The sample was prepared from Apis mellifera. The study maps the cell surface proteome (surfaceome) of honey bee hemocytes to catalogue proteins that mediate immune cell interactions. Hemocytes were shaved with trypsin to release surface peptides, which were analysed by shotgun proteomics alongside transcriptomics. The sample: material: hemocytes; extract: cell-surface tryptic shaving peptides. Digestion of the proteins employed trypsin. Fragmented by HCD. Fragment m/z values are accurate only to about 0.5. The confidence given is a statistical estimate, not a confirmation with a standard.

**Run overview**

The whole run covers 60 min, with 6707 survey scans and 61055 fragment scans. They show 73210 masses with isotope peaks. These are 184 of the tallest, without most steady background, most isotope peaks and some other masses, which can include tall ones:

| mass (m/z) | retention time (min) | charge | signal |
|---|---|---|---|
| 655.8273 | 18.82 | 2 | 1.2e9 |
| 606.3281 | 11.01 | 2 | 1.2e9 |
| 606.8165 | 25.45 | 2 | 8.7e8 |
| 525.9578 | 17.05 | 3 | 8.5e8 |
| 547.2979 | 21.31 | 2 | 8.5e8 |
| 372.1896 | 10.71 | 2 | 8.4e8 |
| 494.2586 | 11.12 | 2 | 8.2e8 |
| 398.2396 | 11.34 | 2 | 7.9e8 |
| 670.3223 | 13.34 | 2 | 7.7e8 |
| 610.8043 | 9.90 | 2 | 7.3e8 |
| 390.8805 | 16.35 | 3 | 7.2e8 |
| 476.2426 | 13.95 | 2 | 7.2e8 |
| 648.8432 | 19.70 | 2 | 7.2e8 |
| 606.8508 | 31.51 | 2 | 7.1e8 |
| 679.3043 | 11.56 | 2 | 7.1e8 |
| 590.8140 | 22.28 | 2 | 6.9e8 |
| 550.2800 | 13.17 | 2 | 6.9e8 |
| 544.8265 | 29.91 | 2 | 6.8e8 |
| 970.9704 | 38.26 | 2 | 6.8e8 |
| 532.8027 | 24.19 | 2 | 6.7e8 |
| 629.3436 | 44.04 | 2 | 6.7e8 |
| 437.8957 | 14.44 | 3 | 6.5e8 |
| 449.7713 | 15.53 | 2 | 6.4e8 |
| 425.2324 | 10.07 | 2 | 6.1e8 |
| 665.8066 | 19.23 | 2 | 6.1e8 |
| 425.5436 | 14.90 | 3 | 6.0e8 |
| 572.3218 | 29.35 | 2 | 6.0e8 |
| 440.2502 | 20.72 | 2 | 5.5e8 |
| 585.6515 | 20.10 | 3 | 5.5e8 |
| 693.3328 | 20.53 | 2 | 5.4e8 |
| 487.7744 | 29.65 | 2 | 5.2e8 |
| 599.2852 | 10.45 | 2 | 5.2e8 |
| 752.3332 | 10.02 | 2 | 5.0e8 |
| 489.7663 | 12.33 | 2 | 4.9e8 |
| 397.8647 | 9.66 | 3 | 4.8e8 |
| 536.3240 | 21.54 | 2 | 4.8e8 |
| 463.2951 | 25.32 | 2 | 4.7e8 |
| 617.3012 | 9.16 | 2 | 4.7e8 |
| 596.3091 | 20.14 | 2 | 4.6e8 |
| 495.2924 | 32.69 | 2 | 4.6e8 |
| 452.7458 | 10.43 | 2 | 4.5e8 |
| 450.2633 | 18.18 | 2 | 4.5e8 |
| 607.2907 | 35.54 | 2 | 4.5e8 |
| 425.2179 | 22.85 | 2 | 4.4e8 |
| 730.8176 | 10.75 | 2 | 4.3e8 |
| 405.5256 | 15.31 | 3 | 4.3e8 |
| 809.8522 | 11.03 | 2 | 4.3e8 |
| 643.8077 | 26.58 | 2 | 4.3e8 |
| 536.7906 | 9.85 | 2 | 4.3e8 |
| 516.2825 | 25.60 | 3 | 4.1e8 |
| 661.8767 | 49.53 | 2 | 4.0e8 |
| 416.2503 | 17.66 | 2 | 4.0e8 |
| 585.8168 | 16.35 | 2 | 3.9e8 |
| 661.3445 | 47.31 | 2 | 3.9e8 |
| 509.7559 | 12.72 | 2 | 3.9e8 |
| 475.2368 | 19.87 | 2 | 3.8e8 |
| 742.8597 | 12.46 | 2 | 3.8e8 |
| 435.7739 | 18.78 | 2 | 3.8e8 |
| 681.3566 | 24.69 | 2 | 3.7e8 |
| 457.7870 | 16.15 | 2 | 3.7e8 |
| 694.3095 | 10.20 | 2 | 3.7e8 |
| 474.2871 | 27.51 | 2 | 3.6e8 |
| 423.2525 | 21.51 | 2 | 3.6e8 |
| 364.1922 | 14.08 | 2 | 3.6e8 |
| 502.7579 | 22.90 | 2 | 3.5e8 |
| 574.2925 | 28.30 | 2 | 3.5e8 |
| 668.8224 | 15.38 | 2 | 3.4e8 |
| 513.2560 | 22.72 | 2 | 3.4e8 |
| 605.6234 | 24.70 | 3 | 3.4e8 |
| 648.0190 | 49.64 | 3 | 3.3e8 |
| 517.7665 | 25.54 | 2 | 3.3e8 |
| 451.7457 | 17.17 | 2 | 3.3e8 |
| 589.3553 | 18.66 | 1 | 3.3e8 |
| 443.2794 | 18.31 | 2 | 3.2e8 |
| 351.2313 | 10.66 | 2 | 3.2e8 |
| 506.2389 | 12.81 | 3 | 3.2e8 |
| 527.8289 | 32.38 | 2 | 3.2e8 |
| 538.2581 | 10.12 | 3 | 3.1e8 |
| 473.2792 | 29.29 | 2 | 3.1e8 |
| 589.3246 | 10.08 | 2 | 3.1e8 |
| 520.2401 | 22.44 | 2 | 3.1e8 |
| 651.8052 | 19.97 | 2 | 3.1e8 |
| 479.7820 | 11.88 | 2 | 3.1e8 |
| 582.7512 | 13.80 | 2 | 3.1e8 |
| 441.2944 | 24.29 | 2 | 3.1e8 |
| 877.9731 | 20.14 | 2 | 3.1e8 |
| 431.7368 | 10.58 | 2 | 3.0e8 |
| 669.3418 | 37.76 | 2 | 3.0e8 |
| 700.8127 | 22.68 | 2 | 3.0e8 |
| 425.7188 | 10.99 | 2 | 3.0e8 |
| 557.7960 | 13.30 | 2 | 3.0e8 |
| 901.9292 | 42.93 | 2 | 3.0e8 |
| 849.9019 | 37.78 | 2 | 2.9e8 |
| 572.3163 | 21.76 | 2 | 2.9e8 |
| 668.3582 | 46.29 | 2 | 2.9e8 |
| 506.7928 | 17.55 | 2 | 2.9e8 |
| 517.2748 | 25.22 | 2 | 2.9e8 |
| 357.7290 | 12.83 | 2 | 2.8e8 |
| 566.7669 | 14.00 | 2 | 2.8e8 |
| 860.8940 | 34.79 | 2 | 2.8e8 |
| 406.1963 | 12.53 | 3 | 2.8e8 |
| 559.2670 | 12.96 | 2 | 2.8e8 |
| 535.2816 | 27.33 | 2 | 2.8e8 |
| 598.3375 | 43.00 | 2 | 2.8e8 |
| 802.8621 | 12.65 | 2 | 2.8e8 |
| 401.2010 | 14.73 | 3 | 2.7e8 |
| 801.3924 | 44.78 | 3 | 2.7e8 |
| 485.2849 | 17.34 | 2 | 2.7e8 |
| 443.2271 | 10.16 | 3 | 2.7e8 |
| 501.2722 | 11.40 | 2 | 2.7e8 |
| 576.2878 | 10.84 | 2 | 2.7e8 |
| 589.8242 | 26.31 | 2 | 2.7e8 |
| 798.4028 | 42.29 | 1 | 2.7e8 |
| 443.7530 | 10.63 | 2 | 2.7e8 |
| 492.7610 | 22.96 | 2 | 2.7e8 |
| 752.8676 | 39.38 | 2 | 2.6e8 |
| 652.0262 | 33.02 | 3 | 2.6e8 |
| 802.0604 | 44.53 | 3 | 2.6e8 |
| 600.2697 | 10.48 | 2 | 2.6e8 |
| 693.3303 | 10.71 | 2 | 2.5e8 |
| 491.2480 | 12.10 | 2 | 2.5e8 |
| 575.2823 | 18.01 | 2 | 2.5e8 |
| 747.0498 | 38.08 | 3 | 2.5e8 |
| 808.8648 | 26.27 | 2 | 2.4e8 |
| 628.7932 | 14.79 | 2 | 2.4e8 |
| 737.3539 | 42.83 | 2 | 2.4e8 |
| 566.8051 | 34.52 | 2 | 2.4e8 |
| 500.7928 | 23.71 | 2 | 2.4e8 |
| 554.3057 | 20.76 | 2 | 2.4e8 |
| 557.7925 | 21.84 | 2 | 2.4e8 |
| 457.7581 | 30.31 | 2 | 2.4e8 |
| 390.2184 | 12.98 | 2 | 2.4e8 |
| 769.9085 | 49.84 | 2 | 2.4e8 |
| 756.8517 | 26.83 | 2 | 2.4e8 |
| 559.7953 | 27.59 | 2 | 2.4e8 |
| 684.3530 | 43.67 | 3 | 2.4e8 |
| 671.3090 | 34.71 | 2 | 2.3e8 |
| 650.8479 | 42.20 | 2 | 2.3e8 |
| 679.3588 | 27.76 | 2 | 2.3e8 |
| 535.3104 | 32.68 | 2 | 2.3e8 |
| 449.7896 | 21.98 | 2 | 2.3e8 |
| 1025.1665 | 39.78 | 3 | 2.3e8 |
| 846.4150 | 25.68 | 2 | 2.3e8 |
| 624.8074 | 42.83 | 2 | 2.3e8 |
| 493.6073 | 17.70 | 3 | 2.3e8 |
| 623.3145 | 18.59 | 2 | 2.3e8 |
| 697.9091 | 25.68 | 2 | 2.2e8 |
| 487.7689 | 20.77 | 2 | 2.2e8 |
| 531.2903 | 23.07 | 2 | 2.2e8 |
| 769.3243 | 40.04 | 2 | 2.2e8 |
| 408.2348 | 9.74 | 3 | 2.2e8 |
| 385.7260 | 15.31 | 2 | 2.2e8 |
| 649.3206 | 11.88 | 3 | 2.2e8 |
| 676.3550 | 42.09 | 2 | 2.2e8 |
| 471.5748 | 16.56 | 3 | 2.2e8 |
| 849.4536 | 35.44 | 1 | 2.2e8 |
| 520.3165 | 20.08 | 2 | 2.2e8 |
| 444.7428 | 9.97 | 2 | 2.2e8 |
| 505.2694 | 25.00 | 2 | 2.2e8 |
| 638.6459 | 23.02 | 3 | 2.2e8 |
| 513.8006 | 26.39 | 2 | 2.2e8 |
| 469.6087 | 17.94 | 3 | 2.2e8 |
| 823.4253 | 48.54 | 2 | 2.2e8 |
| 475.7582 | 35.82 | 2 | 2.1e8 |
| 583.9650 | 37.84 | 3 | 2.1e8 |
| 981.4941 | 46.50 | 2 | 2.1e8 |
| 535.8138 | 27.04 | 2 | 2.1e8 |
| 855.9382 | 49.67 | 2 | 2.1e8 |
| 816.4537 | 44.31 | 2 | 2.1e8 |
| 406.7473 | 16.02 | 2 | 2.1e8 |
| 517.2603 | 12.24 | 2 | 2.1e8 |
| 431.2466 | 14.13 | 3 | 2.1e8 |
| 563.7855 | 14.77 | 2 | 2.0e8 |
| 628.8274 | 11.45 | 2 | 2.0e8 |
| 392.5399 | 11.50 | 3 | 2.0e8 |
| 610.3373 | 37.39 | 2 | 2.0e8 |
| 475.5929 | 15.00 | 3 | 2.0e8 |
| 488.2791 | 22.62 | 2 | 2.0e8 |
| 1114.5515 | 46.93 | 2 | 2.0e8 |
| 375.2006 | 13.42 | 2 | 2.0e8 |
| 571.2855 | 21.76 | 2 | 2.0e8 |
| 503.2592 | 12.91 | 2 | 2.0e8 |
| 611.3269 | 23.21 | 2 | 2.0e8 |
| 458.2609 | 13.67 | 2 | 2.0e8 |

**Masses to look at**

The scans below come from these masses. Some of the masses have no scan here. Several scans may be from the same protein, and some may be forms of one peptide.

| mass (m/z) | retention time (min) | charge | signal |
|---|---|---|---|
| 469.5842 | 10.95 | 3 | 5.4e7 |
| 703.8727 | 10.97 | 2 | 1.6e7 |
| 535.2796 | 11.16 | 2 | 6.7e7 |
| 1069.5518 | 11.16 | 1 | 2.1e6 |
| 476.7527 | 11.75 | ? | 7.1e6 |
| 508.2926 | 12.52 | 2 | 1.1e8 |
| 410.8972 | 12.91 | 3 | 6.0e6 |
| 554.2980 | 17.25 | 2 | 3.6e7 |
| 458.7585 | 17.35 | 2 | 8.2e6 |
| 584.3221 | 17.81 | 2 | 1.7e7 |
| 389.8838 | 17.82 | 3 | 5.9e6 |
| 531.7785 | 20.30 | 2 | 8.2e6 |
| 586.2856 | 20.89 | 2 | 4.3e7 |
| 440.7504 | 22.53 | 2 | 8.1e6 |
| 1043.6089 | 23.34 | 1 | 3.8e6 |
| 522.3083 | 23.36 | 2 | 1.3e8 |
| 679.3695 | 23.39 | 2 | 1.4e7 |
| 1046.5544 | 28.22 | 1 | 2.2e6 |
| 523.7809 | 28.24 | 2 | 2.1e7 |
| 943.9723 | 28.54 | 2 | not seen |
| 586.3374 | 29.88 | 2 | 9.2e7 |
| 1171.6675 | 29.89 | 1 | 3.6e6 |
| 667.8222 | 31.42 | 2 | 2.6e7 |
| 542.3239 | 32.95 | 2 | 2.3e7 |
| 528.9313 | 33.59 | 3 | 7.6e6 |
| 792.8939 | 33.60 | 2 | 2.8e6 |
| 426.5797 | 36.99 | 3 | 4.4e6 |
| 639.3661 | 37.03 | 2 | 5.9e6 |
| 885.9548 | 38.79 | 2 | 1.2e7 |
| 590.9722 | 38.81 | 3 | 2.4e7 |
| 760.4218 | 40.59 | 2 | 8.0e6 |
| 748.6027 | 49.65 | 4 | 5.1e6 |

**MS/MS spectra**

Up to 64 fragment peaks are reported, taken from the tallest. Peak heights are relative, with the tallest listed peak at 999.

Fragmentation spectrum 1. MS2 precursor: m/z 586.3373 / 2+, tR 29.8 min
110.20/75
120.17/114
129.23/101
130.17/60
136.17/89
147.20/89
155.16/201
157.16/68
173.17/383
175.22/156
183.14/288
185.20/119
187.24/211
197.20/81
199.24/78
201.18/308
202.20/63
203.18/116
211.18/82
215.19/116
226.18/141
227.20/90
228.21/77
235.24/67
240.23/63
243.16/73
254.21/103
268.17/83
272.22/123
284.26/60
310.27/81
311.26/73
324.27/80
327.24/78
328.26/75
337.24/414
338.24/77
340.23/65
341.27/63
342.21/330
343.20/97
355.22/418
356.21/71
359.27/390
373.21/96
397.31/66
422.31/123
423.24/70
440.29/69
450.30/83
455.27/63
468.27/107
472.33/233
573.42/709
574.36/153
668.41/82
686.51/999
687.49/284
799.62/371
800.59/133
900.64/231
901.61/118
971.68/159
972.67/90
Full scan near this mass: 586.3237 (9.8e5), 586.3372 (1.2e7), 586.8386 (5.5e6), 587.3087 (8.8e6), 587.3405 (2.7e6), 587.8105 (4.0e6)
First choice: EAATILTLPSR
Match probability: 0.99
Source protein: Apolipophorins (LOC408961, A0A7M7SQ18)
Identified fragments: y6 686.51, y5 573.42, b4-H2O 355.22, y3 359.27, a2 173.17, y7 799.62, y3-NH3 342.21, b2 201.18, b2-H2O 183.14, y6 isotope 687.49, y4 472.33, y8 900.64, y9 971.68, y1 175.22, y5 isotope 574.36, y7 isotope 800.59, b3 272.22, y8 isotope 901.61, b5-H2O 468.27, b3-H2O 254.21, b4 373.21, y9 isotope 972.67, y1-H2O 157.16, y4-NH3 455.27

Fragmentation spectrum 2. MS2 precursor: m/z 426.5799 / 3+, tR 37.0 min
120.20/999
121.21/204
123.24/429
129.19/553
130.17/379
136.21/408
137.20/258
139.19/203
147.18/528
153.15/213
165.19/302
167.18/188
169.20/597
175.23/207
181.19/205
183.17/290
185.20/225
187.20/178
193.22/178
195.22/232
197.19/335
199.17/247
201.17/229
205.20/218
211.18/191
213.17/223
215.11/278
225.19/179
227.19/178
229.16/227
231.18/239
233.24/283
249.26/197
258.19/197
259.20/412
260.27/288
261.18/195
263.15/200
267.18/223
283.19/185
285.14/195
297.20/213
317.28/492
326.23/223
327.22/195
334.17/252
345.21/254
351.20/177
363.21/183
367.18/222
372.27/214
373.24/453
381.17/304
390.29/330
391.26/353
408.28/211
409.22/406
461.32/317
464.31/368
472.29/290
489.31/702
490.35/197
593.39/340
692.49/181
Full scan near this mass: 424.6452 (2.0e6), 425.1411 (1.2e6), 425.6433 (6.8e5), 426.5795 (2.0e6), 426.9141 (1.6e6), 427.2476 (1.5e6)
First choice: KFNVPVEFGLK
Match probability: 0.99
Source protein: Apolipophorins (LOC408961, A0A7M7SQ18)
Identified fragments: immonium F 120.20, b4 489.31, y1-H2O 129.19, y1 147.18, y3 317.28, b3-NH3 373.24, b2-NH3 259.20, y4 464.31, y5 593.39, b3 390.29, b4-NH3 or b8-H2O++ 472.29, y2 260.27, b3-H2O 372.27, y5++ 297.20, b4 isotope 490.35, b2-H2O 258.19, y6 692.49

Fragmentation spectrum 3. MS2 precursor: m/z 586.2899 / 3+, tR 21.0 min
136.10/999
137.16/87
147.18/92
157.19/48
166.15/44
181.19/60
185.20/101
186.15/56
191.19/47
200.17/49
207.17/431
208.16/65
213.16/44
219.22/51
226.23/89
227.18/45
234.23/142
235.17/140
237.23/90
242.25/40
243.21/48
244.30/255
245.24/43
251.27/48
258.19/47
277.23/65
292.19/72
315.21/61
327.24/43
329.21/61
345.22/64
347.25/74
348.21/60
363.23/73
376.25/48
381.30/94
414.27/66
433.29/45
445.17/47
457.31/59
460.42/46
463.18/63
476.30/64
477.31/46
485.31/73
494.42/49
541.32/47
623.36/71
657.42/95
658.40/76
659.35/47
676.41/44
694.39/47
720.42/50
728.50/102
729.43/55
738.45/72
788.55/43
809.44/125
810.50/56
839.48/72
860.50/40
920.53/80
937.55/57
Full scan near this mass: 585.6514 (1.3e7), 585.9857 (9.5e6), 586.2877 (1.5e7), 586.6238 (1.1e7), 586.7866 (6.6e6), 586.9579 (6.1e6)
First choice: DKTEYTYQAYIHPK
Match probability: 0.99
Source protein: Apolipophorins (LOC408961, A0A7M7SQ18)
Identified fragments: immonium Y 136.10, y2 or b2 244.30, y6 728.50, y5 657.42, y3 381.30, y1 147.18, b2-H2O or y2-H2O 226.23, b6 738.45, b3 345.22, b4-NH3 457.31, y6 isotope 729.43, b6-H2O 720.42, y4 494.42, b3-H2O 327.24

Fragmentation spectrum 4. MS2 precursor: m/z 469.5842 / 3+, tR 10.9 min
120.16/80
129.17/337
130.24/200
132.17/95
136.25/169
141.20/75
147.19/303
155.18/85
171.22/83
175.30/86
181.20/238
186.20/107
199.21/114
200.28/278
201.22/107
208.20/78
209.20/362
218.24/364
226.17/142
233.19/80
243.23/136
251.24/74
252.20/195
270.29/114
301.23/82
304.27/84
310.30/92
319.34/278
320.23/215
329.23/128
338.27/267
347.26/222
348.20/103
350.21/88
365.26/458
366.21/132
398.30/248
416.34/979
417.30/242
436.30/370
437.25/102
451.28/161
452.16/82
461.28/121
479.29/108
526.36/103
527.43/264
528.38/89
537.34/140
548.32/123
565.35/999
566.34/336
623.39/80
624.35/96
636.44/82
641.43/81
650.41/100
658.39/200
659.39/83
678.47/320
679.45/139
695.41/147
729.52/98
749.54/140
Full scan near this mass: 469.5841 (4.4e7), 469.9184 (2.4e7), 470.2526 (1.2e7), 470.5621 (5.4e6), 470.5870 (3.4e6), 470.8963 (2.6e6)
First choice: NIHAEIANQPTAK
Match probability: 0.99
Source protein: Apolipophorins (LOC408961, A0A7M7SQ18)
Identified fragments: b5 565.35, y4 416.34, b3 or y7++ 365.26, b4 436.30, y2 218.24, y1-H2O 129.17, b5 isotope 566.34, b6 678.47, y1 147.19, y3 319.34, y4-H2O 398.30, y4 isotope 417.30, b3-H2O 347.26, y6 658.39, a5 537.34, b7 749.54, b6 isotope 679.45, b5-NH3 548.32, y5-H2O 526.36, b4 isotope 437.25, y7 729.52, y6 isotope 659.39, y3-H2O 301.23

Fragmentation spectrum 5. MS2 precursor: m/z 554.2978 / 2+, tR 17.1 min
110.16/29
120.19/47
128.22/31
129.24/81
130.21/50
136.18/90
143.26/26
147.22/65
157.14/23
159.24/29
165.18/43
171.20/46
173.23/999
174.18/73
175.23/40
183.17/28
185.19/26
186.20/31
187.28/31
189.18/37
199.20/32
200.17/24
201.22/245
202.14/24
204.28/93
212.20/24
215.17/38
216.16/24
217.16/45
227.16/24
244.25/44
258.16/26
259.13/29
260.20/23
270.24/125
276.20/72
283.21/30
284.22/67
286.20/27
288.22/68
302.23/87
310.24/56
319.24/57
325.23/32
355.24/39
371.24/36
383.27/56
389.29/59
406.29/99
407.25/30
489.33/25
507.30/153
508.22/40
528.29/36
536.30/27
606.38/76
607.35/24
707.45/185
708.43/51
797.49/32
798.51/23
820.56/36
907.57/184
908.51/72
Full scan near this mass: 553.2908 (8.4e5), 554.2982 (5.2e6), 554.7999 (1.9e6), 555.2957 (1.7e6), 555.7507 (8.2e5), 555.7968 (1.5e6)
First choice: SISITVTSDGK
Match probability: 0.99
Source protein: Apolipophorins (LOC408961, A0A7M7SQ18)
Identified fragments: a2 173.23, b2 201.22, y7 707.45, y9 907.57, y5 507.30, b3-H2O 270.24, y4 406.29, y2 204.28, y3-NH3 302.23, y1-H2O 129.24, y6 606.38, y9 isotope 908.51, b3 288.22, y1 147.22, y4-NH3 389.29, y3 319.24, b4-H2O 383.27, y7 isotope 708.43, y5 isotope 508.22, y8 820.56, y2-H2O 186.20, y4 isotope 407.25, b2-H2O 183.17, y5-H2O 489.33, y6 isotope 607.35

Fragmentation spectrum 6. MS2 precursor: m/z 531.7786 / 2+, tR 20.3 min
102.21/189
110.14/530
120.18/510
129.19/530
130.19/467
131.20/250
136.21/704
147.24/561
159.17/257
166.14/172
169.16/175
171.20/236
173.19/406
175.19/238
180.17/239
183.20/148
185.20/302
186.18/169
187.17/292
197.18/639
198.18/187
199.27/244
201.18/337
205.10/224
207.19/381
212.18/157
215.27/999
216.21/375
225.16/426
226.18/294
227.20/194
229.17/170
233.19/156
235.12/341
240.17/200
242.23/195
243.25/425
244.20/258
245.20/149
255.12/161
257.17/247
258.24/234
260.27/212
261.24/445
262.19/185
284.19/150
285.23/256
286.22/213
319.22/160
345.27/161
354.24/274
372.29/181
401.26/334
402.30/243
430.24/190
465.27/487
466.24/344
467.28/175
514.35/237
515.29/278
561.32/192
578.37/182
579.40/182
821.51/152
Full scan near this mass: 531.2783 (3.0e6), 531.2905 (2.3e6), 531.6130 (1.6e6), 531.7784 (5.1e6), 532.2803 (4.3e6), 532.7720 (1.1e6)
First choice: ELELIGM(ox)NK
Match probability: 0.99
Source protein: Apolipophorins (LOC408961, A0A7M7SQ18)
Identified fragments: a2 215.27, y1 147.24, y1-H2O 129.19, y4 465.27, y2 261.24, b2-H2O 225.16, b2 243.25, b3-H2O 354.24, y5-NH3 561.32, a1 102.21, y5 578.37, b3 372.29, y4++ 233.19

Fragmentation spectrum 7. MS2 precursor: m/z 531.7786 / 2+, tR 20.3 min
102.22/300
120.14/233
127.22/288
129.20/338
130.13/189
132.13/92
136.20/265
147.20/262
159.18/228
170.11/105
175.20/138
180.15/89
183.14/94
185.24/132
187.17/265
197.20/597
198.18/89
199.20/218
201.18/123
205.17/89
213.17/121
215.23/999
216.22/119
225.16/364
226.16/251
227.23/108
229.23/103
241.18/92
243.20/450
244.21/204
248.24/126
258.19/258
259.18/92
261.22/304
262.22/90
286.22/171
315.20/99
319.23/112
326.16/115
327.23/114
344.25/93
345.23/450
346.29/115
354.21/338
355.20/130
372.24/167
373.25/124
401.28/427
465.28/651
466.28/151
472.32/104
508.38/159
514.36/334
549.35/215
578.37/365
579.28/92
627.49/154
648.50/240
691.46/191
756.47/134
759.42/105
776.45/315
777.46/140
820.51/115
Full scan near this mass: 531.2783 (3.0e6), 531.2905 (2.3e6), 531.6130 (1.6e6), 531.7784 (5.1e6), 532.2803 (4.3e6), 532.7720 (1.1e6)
The same precursor as scan 6 and at about the same time. Shared peaks include scan 6's b2, b3, y1, y2, y4 and y5.
First choice: ELELIGM(ox)NK
Match probability: 0.99
Source protein: Apolipophorins (LOC408961, A0A7M7SQ18)
Identified fragments: a2 215.23, y4 465.28, b2 243.20, y5 578.37, b2-H2O 225.16, b3-H2O 354.21, y1-H2O 129.20, y2 261.22, a1 102.22, y1 147.20, y6 691.46, b3 372.24, y4 isotope 466.28, y7 820.51, a3 344.25, y5 isotope 579.28

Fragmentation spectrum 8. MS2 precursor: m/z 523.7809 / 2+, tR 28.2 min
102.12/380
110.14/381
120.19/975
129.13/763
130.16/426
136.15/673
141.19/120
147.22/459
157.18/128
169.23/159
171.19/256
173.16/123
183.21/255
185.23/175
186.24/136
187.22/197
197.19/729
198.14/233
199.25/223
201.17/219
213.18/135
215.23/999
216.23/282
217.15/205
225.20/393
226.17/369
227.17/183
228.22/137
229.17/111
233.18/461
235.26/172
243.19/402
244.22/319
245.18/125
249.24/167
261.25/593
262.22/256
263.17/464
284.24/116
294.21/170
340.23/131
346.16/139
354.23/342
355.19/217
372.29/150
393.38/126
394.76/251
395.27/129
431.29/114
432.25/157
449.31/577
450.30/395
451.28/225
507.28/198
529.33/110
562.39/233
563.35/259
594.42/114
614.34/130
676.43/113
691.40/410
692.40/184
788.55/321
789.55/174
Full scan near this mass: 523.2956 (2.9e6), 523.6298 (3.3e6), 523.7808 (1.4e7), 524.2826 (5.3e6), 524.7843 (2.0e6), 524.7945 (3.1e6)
Relative to scan 6, this peptide measures about 16.00 Da lighter. Recurring here: that scan's b2, b3, y1 and y2. Shifted by that mass: scan 6's y4 to 449.31, y5 to 562.39.
First choice: ELELIGMNK
Match probability: 0.98
Source protein: Apolipophorins (LOC408961, A0A7M7SQ18)
Identified fragments: a2 215.23, y1-H2O 129.13, y2 261.25, y4 449.31, y1 147.22, b2 243.19, b2-H2O or y4++ 225.20, a1 102.12, b3-H2O 354.23, y5 562.39, y4-NH3 432.25, b3 372.29

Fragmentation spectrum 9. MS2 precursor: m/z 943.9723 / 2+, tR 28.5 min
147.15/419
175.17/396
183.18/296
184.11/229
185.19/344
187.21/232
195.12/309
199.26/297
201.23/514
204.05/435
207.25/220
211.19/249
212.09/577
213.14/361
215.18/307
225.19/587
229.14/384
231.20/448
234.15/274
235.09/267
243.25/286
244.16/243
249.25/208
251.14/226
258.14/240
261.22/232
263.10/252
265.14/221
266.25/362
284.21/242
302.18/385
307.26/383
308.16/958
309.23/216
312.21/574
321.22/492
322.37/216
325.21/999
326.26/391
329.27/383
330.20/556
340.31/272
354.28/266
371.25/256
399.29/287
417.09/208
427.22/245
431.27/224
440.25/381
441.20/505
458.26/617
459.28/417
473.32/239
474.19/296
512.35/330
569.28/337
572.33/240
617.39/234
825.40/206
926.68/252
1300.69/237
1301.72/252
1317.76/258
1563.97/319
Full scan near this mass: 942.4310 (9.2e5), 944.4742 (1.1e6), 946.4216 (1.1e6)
First choice: NPIFDHTTNLYLHSSK
Match probability: 0.99
Source protein: Apolipophorins (LOC408961, A0A7M7SQ18)
Identified fragments: b3 325.21, b3-NH3 308.16, y4 458.26, b2 212.09, y4-NH3 441.20, y3 321.22, y1 147.15, b3-H2O 307.26, y4-H2O 440.25, b5-H2O 569.28, b2-NH3 195.12, y2 234.15, y11 1300.69, b7 825.40

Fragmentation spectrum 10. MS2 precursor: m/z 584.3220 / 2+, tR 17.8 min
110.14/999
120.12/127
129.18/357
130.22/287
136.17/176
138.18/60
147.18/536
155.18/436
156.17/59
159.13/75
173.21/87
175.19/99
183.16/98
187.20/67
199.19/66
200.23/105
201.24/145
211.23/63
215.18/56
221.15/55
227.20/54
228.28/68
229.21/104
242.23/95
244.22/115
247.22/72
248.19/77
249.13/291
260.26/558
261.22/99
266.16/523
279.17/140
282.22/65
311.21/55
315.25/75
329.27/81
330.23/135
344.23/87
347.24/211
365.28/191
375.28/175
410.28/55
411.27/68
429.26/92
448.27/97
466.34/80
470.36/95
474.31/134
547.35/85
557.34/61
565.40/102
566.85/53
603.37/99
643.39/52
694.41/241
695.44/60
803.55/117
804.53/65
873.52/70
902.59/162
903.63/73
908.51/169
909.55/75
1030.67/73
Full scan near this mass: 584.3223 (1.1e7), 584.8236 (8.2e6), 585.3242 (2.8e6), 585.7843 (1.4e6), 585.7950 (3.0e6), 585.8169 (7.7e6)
First choice: HQVTVEVDLK
Match probability: 0.99
Source protein: Apolipophorins (LOC408961, A0A7M7SQ18)
Identified fragments: y2 260.26, y1 147.18, b2 266.16, y1-H2O 129.18, b2-NH3 249.13, b6 694.41, b3-H2O 347.24, b3 365.28, y3 375.28, b8 908.51, y8 902.59, y4 474.31, y7 803.55, b5 565.40, y5 603.37, b4-H2O 448.27, y2-H2O 242.23, b5-H2O 547.35, b4 466.34, b2-H2O 248.19, b8 isotope 909.55, y9 1030.67, y8 isotope 903.63, y7 isotope 804.53, b6 isotope 695.44

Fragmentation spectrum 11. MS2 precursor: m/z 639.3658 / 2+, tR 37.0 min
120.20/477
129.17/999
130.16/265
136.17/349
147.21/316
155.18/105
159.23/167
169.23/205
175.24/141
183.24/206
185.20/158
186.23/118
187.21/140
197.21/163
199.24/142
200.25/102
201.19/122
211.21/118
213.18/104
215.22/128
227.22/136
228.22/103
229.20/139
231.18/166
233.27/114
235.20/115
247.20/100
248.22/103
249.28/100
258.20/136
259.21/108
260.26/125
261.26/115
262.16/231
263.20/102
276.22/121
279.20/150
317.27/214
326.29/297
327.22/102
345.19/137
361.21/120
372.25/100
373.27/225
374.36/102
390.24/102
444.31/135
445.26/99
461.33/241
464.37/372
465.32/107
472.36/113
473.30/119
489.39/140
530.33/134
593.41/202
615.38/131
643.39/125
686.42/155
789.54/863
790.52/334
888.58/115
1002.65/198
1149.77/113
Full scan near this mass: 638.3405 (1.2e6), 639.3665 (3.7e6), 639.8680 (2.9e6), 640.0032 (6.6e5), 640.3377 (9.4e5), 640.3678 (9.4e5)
The same neutral mass as scan 2, at another charge and at about the same time. Recurring here: scan 2's b3, b4, y1, y2, y3, y4 and y5.
First choice: KFNVPVEFGLK
Match probability: 0.99
Source protein: Apolipophorins (LOC408961, A0A7M7SQ18)
Identified fragments: y1-H2O 129.17, y7 789.54, immonium F 120.20, y4 464.37, y7 isotope 790.52, y1 147.21, a4 461.33, b3-NH3 373.27, y3 317.27, y5 593.41, y9 1002.65, b4 489.39, b2-H2O 258.20, y2 260.26, b2 276.22, y8 888.58, y10 1149.77, b4-NH3 472.36, y4 isotope 465.32, a2 248.22, b3 390.24, b3-H2O 372.25

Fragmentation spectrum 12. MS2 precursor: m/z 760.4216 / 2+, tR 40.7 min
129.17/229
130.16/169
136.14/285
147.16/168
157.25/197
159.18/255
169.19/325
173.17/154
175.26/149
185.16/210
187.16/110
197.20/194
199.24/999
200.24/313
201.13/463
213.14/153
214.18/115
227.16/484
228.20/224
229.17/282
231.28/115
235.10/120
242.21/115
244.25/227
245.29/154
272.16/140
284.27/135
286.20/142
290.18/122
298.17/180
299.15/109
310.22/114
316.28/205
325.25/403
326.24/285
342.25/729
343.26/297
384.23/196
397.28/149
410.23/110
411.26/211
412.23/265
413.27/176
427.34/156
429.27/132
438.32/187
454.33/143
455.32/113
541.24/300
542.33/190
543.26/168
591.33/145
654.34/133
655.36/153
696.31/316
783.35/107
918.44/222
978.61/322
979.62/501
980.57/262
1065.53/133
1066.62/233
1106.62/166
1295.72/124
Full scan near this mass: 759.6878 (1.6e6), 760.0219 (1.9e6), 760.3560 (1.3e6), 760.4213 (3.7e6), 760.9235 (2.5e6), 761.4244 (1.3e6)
First choice: ILDLSPVQLSGSYK
Match probability: 0.99
Source protein: Apolipophorins (LOC408961, A0A7M7SQ18)
Identified fragments: a2 199.24, b3 342.25, b9 979.62, b2 227.16, y9 978.61, y5 541.24, immonium Y 136.14, b9 isotope 980.57, b10 1066.62, y1-H2O 129.17, b5 542.33, y1 147.16, b11-NH3 1106.62, a4 427.34, y3 397.28, y4 454.33, y10 1065.53, y6 654.34, y2 310.22, b4 455.32

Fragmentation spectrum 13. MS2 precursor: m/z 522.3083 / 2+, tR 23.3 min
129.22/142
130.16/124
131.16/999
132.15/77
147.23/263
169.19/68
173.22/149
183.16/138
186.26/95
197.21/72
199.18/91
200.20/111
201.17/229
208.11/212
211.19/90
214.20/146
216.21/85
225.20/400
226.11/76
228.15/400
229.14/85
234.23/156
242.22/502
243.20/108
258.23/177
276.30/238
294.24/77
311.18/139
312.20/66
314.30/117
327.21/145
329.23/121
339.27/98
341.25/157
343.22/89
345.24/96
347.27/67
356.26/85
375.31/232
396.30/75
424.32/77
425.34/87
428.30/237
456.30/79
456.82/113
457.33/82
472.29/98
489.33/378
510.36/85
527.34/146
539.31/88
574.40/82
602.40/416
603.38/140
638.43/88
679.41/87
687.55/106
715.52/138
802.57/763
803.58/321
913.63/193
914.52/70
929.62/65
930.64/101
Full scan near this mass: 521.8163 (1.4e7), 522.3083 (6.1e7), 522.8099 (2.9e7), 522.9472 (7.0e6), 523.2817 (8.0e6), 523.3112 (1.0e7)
First choice: LQSILNVEK
Match probability: 0.99
Source protein: Apolipophorins (LOC408961, A0A7M7SQ18)
Identified fragments: y7 802.57, b2 242.22, y5 602.40, b2-NH3 225.20, y4 489.33, y7 isotope 803.58, y1 147.23, y2 276.30, y3 375.31, y2-H2O 258.23, a2 214.20, y1-H2O 129.22, y5 isotope 603.38, b3-H2O 311.18, y6 715.52, b3 329.23, y8 930.64, y4-NH3 472.29, b4-NH3 425.34, b4-H2O 424.32

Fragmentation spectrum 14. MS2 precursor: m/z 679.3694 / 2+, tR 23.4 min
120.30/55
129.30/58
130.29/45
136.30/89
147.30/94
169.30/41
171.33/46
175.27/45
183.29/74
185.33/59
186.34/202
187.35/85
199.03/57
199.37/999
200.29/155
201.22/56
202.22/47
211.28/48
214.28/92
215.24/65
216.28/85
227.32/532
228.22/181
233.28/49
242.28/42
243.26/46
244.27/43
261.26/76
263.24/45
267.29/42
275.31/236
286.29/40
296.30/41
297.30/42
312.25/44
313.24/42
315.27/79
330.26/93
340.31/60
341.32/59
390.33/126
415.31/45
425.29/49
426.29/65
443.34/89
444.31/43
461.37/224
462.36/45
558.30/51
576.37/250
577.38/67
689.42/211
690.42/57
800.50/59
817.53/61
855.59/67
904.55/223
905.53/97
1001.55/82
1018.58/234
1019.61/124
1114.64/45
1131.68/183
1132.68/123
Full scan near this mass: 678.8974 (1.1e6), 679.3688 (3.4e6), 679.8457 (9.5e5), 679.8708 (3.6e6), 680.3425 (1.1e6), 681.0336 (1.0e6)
First choice: LIINSQIDADGAK
Match probability: 0.99
Source protein: Apolipophorins (LOC408961, A0A7M7SQ18)
Identified fragments: a2 199.37, b2 227.32, y6 576.37, y3 275.31, y10 1018.58, y5 461.37, y9 904.55, y7 689.42, y11 1131.68, y4 390.33, y10 isotope 1019.61, y11 isotope 1132.68, y9 isotope 905.53, y1 147.30, y5-H2O 443.34, y10-NH3 1001.55, y6 isotope 577.38, y8 817.53, b3 340.31, y8-NH3 800.50, y1-H2O 129.30, y7 isotope 690.42, y6-H2O 558.30, y5 isotope 462.36, y11-NH3 1114.64

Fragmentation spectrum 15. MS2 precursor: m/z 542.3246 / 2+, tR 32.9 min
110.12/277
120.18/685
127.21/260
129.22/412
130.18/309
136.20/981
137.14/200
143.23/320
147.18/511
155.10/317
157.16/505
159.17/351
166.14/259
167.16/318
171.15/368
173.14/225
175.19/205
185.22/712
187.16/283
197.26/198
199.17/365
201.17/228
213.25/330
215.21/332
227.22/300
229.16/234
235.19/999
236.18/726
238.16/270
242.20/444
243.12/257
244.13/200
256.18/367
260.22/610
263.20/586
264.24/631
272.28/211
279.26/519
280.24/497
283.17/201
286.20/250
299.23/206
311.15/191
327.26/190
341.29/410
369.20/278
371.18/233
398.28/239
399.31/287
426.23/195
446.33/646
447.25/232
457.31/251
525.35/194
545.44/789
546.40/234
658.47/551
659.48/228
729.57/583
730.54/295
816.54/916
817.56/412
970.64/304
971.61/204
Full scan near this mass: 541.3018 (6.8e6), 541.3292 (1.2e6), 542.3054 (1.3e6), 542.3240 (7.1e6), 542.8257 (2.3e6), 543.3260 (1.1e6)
First choice: LGPSAIVGELK
Match probability: 0.99
Source protein: Apolipophorins (LOC408961, A0A7M7SQ18)
Identified fragments: y8 816.54, y5 545.44, y4 446.33, y2 260.22, y7 729.57, y6 658.47, y1 147.18, y2-H2O 242.20, y1-H2O 129.22, y8 isotope 817.56, b2 171.15, a2 143.23, y10 970.64, y7 isotope 730.54, y9++ 457.31, a5 398.28, y5 isotope 546.40, y4 isotope 447.25, y6 isotope 659.48, y10 isotope 971.61, b5 426.23, a4 327.26

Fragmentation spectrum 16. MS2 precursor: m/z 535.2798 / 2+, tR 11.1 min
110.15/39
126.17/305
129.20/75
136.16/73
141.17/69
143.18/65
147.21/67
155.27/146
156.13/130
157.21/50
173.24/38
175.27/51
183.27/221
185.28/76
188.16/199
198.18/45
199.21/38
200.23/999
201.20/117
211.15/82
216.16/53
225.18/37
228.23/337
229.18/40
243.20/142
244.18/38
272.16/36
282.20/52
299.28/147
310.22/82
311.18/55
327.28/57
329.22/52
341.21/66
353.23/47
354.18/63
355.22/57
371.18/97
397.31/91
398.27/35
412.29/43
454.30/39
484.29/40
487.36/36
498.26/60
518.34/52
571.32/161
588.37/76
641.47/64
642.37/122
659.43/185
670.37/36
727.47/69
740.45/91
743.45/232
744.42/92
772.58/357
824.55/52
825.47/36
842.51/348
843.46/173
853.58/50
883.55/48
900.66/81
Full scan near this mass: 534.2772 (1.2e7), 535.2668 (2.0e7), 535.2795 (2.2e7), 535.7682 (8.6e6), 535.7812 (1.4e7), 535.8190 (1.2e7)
First choice: NIVTGSTSYK
Match probability: 0.99
Source protein: Apolipophorins (LOC408961, A0A7M7SQ18)
Identified fragments: a2 200.23, y8 842.51, b2 228.23, y7 743.45, y8 isotope 843.46, a3 299.28, y6 642.37, y7 isotope 744.42, y3 397.31, b2-NH3 211.15, y2 or b3-NH3 310.22, y1-H2O 129.20, immonium Y 136.16, y1 147.21, y4 498.26, b3 327.28, y8-H2O 824.55, y3 isotope 398.27

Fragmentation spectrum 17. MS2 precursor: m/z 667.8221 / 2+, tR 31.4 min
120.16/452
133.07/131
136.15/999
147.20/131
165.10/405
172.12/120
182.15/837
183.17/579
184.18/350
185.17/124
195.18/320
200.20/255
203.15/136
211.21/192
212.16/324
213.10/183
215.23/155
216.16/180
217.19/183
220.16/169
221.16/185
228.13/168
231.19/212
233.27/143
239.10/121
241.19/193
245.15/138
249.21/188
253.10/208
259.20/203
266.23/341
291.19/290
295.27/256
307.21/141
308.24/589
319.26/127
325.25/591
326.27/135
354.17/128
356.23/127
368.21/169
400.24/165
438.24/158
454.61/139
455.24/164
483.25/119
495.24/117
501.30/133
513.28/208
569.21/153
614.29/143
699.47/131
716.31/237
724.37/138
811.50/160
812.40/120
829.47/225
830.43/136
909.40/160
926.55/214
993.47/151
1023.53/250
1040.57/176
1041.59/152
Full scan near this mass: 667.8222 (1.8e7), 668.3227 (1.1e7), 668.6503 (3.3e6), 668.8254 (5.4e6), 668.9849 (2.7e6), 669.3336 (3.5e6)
First choice: NPIFDHTTNLY
Match probability: 0.99
Source protein: Apolipophorins (LOC408961, A0A7M7SQ18)
Identified fragments: immonium Y 136.15, y1 182.15, b3 325.25, b3-NH3 308.24, immonium F 120.16, b2 212.16, b2-NH3 195.18, y2 295.27, b9-NH3 1023.53, b8 926.55, b9 1040.57, b4-NH3 455.24, b8-NH3 909.40, y8-NH3 993.47, b3-H2O 307.21, b6 724.37

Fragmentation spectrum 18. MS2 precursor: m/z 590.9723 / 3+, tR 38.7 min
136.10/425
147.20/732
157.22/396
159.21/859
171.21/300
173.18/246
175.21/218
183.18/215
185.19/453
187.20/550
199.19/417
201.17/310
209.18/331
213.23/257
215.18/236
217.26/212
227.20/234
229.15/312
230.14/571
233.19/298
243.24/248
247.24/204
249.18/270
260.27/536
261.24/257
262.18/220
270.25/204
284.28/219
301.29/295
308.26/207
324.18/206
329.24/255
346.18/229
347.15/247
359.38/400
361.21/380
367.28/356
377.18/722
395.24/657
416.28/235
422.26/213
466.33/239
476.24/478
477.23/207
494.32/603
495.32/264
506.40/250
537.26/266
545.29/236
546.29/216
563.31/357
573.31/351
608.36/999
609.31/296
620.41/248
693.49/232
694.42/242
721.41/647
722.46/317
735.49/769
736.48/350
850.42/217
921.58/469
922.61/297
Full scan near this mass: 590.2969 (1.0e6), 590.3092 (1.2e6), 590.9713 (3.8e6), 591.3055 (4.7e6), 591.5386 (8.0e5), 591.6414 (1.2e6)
First choice: ADAHVNLESVDNFVIK
Match probability: 0.99
Source protein: Apolipophorins (LOC408961, A0A7M7SQ18)
Identified fragments: b6 608.36, a2 159.21, y6 735.49, y1 147.20, b4 395.24, b7 721.41, b5 494.32, a3 230.14, b2 187.20, y2 260.27, y8 921.58, y3 359.38, b7++ 361.21, y6 isotope 736.48, b7 isotope 722.46, y8 isotope 922.61, b6 isotope 609.31, b5 isotope 495.32, y4 506.40, y2-NH3 243.24, y5 620.41, a5 466.33, a7 693.49, b8 or y15++ 850.42

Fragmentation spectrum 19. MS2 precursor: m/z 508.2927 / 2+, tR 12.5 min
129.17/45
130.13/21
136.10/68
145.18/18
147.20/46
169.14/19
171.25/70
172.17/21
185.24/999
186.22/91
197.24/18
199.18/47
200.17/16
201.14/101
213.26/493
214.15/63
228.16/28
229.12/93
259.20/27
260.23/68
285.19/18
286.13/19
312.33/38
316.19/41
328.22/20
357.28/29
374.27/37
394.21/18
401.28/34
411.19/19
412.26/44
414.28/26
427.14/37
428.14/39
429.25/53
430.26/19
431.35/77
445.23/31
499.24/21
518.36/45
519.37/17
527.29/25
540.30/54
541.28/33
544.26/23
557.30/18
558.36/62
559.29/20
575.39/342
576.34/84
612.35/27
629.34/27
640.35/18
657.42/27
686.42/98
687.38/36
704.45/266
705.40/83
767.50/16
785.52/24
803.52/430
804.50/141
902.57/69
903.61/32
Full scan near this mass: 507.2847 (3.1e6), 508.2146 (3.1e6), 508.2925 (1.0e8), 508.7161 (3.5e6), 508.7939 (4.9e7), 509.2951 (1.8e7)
First choice: IVVEGSGNLK
Match probability: 0.99
Source protein: Apolipophorins (LOC408961, A0A7M7SQ18)
Identified fragments: a2 185.24, b2 213.26, y8 803.52, y6 575.39, y7 704.45, y8 isotope 804.50, y7-H2O 686.42, y6 isotope 576.34, y7 isotope 705.40, y4 431.35, y9 902.57, y2 260.23, y6-NH3 558.36, y1 147.20, y1-H2O 129.17, y5 518.36, b3 312.33, y3 374.27, y9 isotope 903.61, y3-NH3 357.28, y4-NH3 414.28, y8-H2O 785.52, y6-NH3 isotope 559.29, y5 isotope 519.37

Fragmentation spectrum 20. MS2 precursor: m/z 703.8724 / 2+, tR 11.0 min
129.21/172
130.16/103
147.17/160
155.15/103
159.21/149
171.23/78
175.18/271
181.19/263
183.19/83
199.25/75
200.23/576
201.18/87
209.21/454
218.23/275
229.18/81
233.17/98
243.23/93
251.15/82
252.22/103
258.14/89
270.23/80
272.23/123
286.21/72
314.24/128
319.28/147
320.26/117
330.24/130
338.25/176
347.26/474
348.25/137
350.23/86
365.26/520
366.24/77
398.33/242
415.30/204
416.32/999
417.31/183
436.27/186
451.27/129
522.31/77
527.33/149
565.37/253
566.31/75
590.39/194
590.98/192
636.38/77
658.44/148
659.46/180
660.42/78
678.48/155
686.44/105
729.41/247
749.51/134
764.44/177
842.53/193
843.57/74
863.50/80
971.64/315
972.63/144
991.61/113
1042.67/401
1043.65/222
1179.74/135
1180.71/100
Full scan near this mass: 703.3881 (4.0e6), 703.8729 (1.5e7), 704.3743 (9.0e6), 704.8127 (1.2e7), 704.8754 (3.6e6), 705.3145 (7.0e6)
The same neutral mass as scan 4, at another charge and at about the same time. Recurring here: that scan's b6, b7, y1, y2, y3, y4, y6 and y7.
First choice: NIHAEIANQPTAK
Match probability: 0.99
Source protein: Apolipophorins (LOC408961, A0A7M7SQ18)
Identified fragments: y4 416.32, a2 200.23, b3 365.26, b3-H2O 347.26, y10 1042.67, y9 971.64, y2 218.23, b5 565.37, y7 729.41, y4-H2O 398.33, y10 isotope 1043.65, y11++ 590.39, y8 842.53, b4 436.27, y4 isotope 417.31, y1-H2O 129.21, y1 147.17, b6 678.48, y5-NH3 527.33, y6 658.44, y3 319.28, y9 isotope 972.63, y11 1179.74, b7 749.51, b9 991.61, y11 isotope 1180.71, b8 863.50, b3 isotope 366.24, b5 isotope 566.31, y8 isotope 843.57

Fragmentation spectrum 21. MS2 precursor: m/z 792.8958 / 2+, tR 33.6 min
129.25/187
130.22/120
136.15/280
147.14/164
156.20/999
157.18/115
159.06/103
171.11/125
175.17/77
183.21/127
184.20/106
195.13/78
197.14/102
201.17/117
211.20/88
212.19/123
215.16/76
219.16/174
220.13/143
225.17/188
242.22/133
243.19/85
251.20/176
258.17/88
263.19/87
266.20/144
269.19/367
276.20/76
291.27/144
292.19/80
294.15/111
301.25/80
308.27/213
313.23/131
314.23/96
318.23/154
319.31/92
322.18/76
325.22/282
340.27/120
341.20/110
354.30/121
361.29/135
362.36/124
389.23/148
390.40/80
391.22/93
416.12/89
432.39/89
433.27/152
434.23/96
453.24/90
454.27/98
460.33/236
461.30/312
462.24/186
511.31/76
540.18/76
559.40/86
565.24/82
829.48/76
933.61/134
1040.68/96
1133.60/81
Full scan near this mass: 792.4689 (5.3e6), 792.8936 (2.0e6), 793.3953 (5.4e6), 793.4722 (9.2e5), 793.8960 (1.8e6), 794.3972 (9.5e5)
Against scan 17, the neutral mass is about 250.15 Da heavier. The peaks in common include that scan's b2, b3 and b9. Shifted by that mass: scan 17's y1 to 432.39 (y3 here).
First choice: NPIFDHTTNLYLH
Match probability: 0.99
Source protein: Apolipophorins (LOC408961, A0A7M7SQ18)
Identified fragments: y1 156.20, y2 269.19, b3 325.22, immonium Y 136.15, b3-NH3 308.27, y2-H2O 251.20, b2 212.19, b4-H2O 454.27, b9 1040.68, y3 432.39, a5 559.40, b2-NH3 195.13

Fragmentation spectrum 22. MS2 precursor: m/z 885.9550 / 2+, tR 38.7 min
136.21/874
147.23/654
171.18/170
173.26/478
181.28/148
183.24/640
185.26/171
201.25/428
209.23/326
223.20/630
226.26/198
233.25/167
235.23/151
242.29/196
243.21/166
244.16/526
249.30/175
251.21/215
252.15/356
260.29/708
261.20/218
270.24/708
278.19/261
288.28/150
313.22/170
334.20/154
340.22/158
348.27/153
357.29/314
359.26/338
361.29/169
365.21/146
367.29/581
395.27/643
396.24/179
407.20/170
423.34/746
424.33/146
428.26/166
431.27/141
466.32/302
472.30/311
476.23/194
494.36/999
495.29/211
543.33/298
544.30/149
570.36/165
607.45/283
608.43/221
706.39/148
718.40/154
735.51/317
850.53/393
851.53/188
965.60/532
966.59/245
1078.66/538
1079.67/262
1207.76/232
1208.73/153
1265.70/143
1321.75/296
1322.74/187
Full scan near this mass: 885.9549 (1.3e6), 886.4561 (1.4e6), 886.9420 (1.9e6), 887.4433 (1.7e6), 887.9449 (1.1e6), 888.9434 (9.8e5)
The same neutral mass as scan 18, at another charge and at about the same time. Recurring here: that scan's b4, b5, y1, y2, y3 and y6.
First choice: ADAHVNLESVDNFVIK
Match probability: 0.99
Source protein: Apolipophorins (LOC408961, A0A7M7SQ18)
Identified fragments: b5 494.36, y2 260.29, y1 147.23, b4 395.27, a4 367.29, b8 850.53, y3 359.26, y6 735.51, a5 466.32, b5 isotope 495.29, y2-H2O 242.29, b5-H2O 476.23, b8 isotope 851.53, b4 isotope 396.24, y6-NH3 718.40, b12 1265.70

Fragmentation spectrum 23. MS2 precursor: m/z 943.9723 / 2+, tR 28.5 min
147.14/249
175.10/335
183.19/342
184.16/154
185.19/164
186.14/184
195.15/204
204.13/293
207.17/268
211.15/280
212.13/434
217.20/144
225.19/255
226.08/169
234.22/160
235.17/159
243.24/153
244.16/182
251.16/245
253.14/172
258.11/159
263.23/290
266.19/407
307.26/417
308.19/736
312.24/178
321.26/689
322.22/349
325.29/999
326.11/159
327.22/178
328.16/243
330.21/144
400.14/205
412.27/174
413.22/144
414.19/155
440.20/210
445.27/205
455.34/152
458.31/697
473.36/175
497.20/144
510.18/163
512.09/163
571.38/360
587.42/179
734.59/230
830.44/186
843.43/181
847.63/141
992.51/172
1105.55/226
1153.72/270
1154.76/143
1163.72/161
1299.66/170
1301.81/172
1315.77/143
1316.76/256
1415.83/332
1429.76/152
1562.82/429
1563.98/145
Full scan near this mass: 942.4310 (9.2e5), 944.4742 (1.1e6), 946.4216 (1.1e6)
Same precursor as scan 9 and at about the same time. Shared peaks include scan 9's b2, b3, y1, y2, y3 and y4.
First choice: NPIFDHTTNLYLHSSK
Match probability: 0.99
Source protein: Apolipophorins (LOC408961, A0A7M7SQ18)
Identified fragments: b3 325.29, b3-NH3 308.19, y4 458.31, y3 321.26, b2 212.13, y13 1562.82, b3-H2O 307.26, y5 571.38, y12 1415.83, b10 1153.72, b11 1316.76, y1 147.14, y6 734.59, b2-NH3 195.15, b5 587.42, b11-NH3 1299.66, y10 1163.72, y2 234.22, b4-NH3 455.34, b12 1429.76, y13 isotope 1563.98, y2-NH3 217.20, b10 isotope 1154.76, y7 847.63

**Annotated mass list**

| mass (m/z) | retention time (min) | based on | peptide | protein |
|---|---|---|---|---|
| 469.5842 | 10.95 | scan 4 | NIHAEIANQPTAK | Apolipophorins (A0A7M7SQ18) |
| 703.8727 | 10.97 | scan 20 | NIHAEIANQPTAK | Apolipophorins (A0A7M7SQ18) |
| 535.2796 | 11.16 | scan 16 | NIVTGSTSYK | Apolipophorins (A0A7M7SQ18) |
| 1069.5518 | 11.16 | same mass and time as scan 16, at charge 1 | NIVTGSTSYK | Apolipophorins (A0A7M7SQ18) |
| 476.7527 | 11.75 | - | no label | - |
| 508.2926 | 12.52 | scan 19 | IVVEGSGNLK | Apolipophorins (A0A7M7SQ18) |
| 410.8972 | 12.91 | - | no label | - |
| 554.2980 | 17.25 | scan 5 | SISITVTSDGK | Apolipophorins (A0A7M7SQ18) |
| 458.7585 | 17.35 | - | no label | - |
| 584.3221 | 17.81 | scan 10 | HQVTVEVDLK | Apolipophorins (A0A7M7SQ18) |
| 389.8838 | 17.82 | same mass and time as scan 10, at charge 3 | HQVTVEVDLK | Apolipophorins (A0A7M7SQ18) |
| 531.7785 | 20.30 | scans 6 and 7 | ELELIGM(ox)NK | Apolipophorins (A0A7M7SQ18) |
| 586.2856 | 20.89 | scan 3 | DKTEYTYQAYIHPK | Apolipophorins (A0A7M7SQ18) |
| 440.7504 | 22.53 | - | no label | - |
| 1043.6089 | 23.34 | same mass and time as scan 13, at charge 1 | LQSILNVEK | Apolipophorins (A0A7M7SQ18) |
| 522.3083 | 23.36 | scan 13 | LQSILNVEK | Apolipophorins (A0A7M7SQ18) |
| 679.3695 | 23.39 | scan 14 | LIINSQIDADGAK | Apolipophorins (A0A7M7SQ18) |
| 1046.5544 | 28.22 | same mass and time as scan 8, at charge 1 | ELELIGMNK | Apolipophorins (A0A7M7SQ18) |
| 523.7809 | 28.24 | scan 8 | ELELIGMNK | Apolipophorins (A0A7M7SQ18) |
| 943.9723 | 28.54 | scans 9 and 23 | NPIFDHTTNLYLHSSK | Apolipophorins (A0A7M7SQ18) |
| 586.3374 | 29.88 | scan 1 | EAATILTLPSR | Apolipophorins (A0A7M7SQ18) |
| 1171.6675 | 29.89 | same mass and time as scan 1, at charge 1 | EAATILTLPSR | Apolipophorins (A0A7M7SQ18) |
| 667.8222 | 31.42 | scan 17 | NPIFDHTTNLY | Apolipophorins (A0A7M7SQ18) |
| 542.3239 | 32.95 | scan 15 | LGPSAIVGELK | Apolipophorins (A0A7M7SQ18) |
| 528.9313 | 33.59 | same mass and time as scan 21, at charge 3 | NPIFDHTTNLYLH | Apolipophorins (A0A7M7SQ18) |
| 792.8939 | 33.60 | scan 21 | NPIFDHTTNLYLH | Apolipophorins (A0A7M7SQ18) |
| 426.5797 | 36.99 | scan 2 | KFNVPVEFGLK | Apolipophorins (A0A7M7SQ18) |
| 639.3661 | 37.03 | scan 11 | KFNVPVEFGLK | Apolipophorins (A0A7M7SQ18) |
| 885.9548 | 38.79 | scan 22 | ADAHVNLESVDNFVIK | Apolipophorins (A0A7M7SQ18) |
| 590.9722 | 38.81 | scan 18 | ADAHVNLESVDNFVIK | Apolipophorins (A0A7M7SQ18) |
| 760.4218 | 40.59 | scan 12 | ILDLSPVQLSGSYK | Apolipophorins (A0A7M7SQ18) |
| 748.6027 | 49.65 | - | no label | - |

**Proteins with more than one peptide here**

- Scans 1, 2, 3, 4, 5, 6, 7, 8, 9, 10, 11, 12, 13, 14, 15, 16, 17, 18, 19, 20, 21, 22 and 23: 17 peptides of Apolipophorins (LOC408961, A0A7M7SQ18). These scans cover residues 1746-1754, 1770-1783, 1852-1864, 1920-1935, 1947-1959, 1963-1983, 1991-2000, 2035-2045, 2069-2077, 2083-2103 and 2110-2150 of its 3382 residues.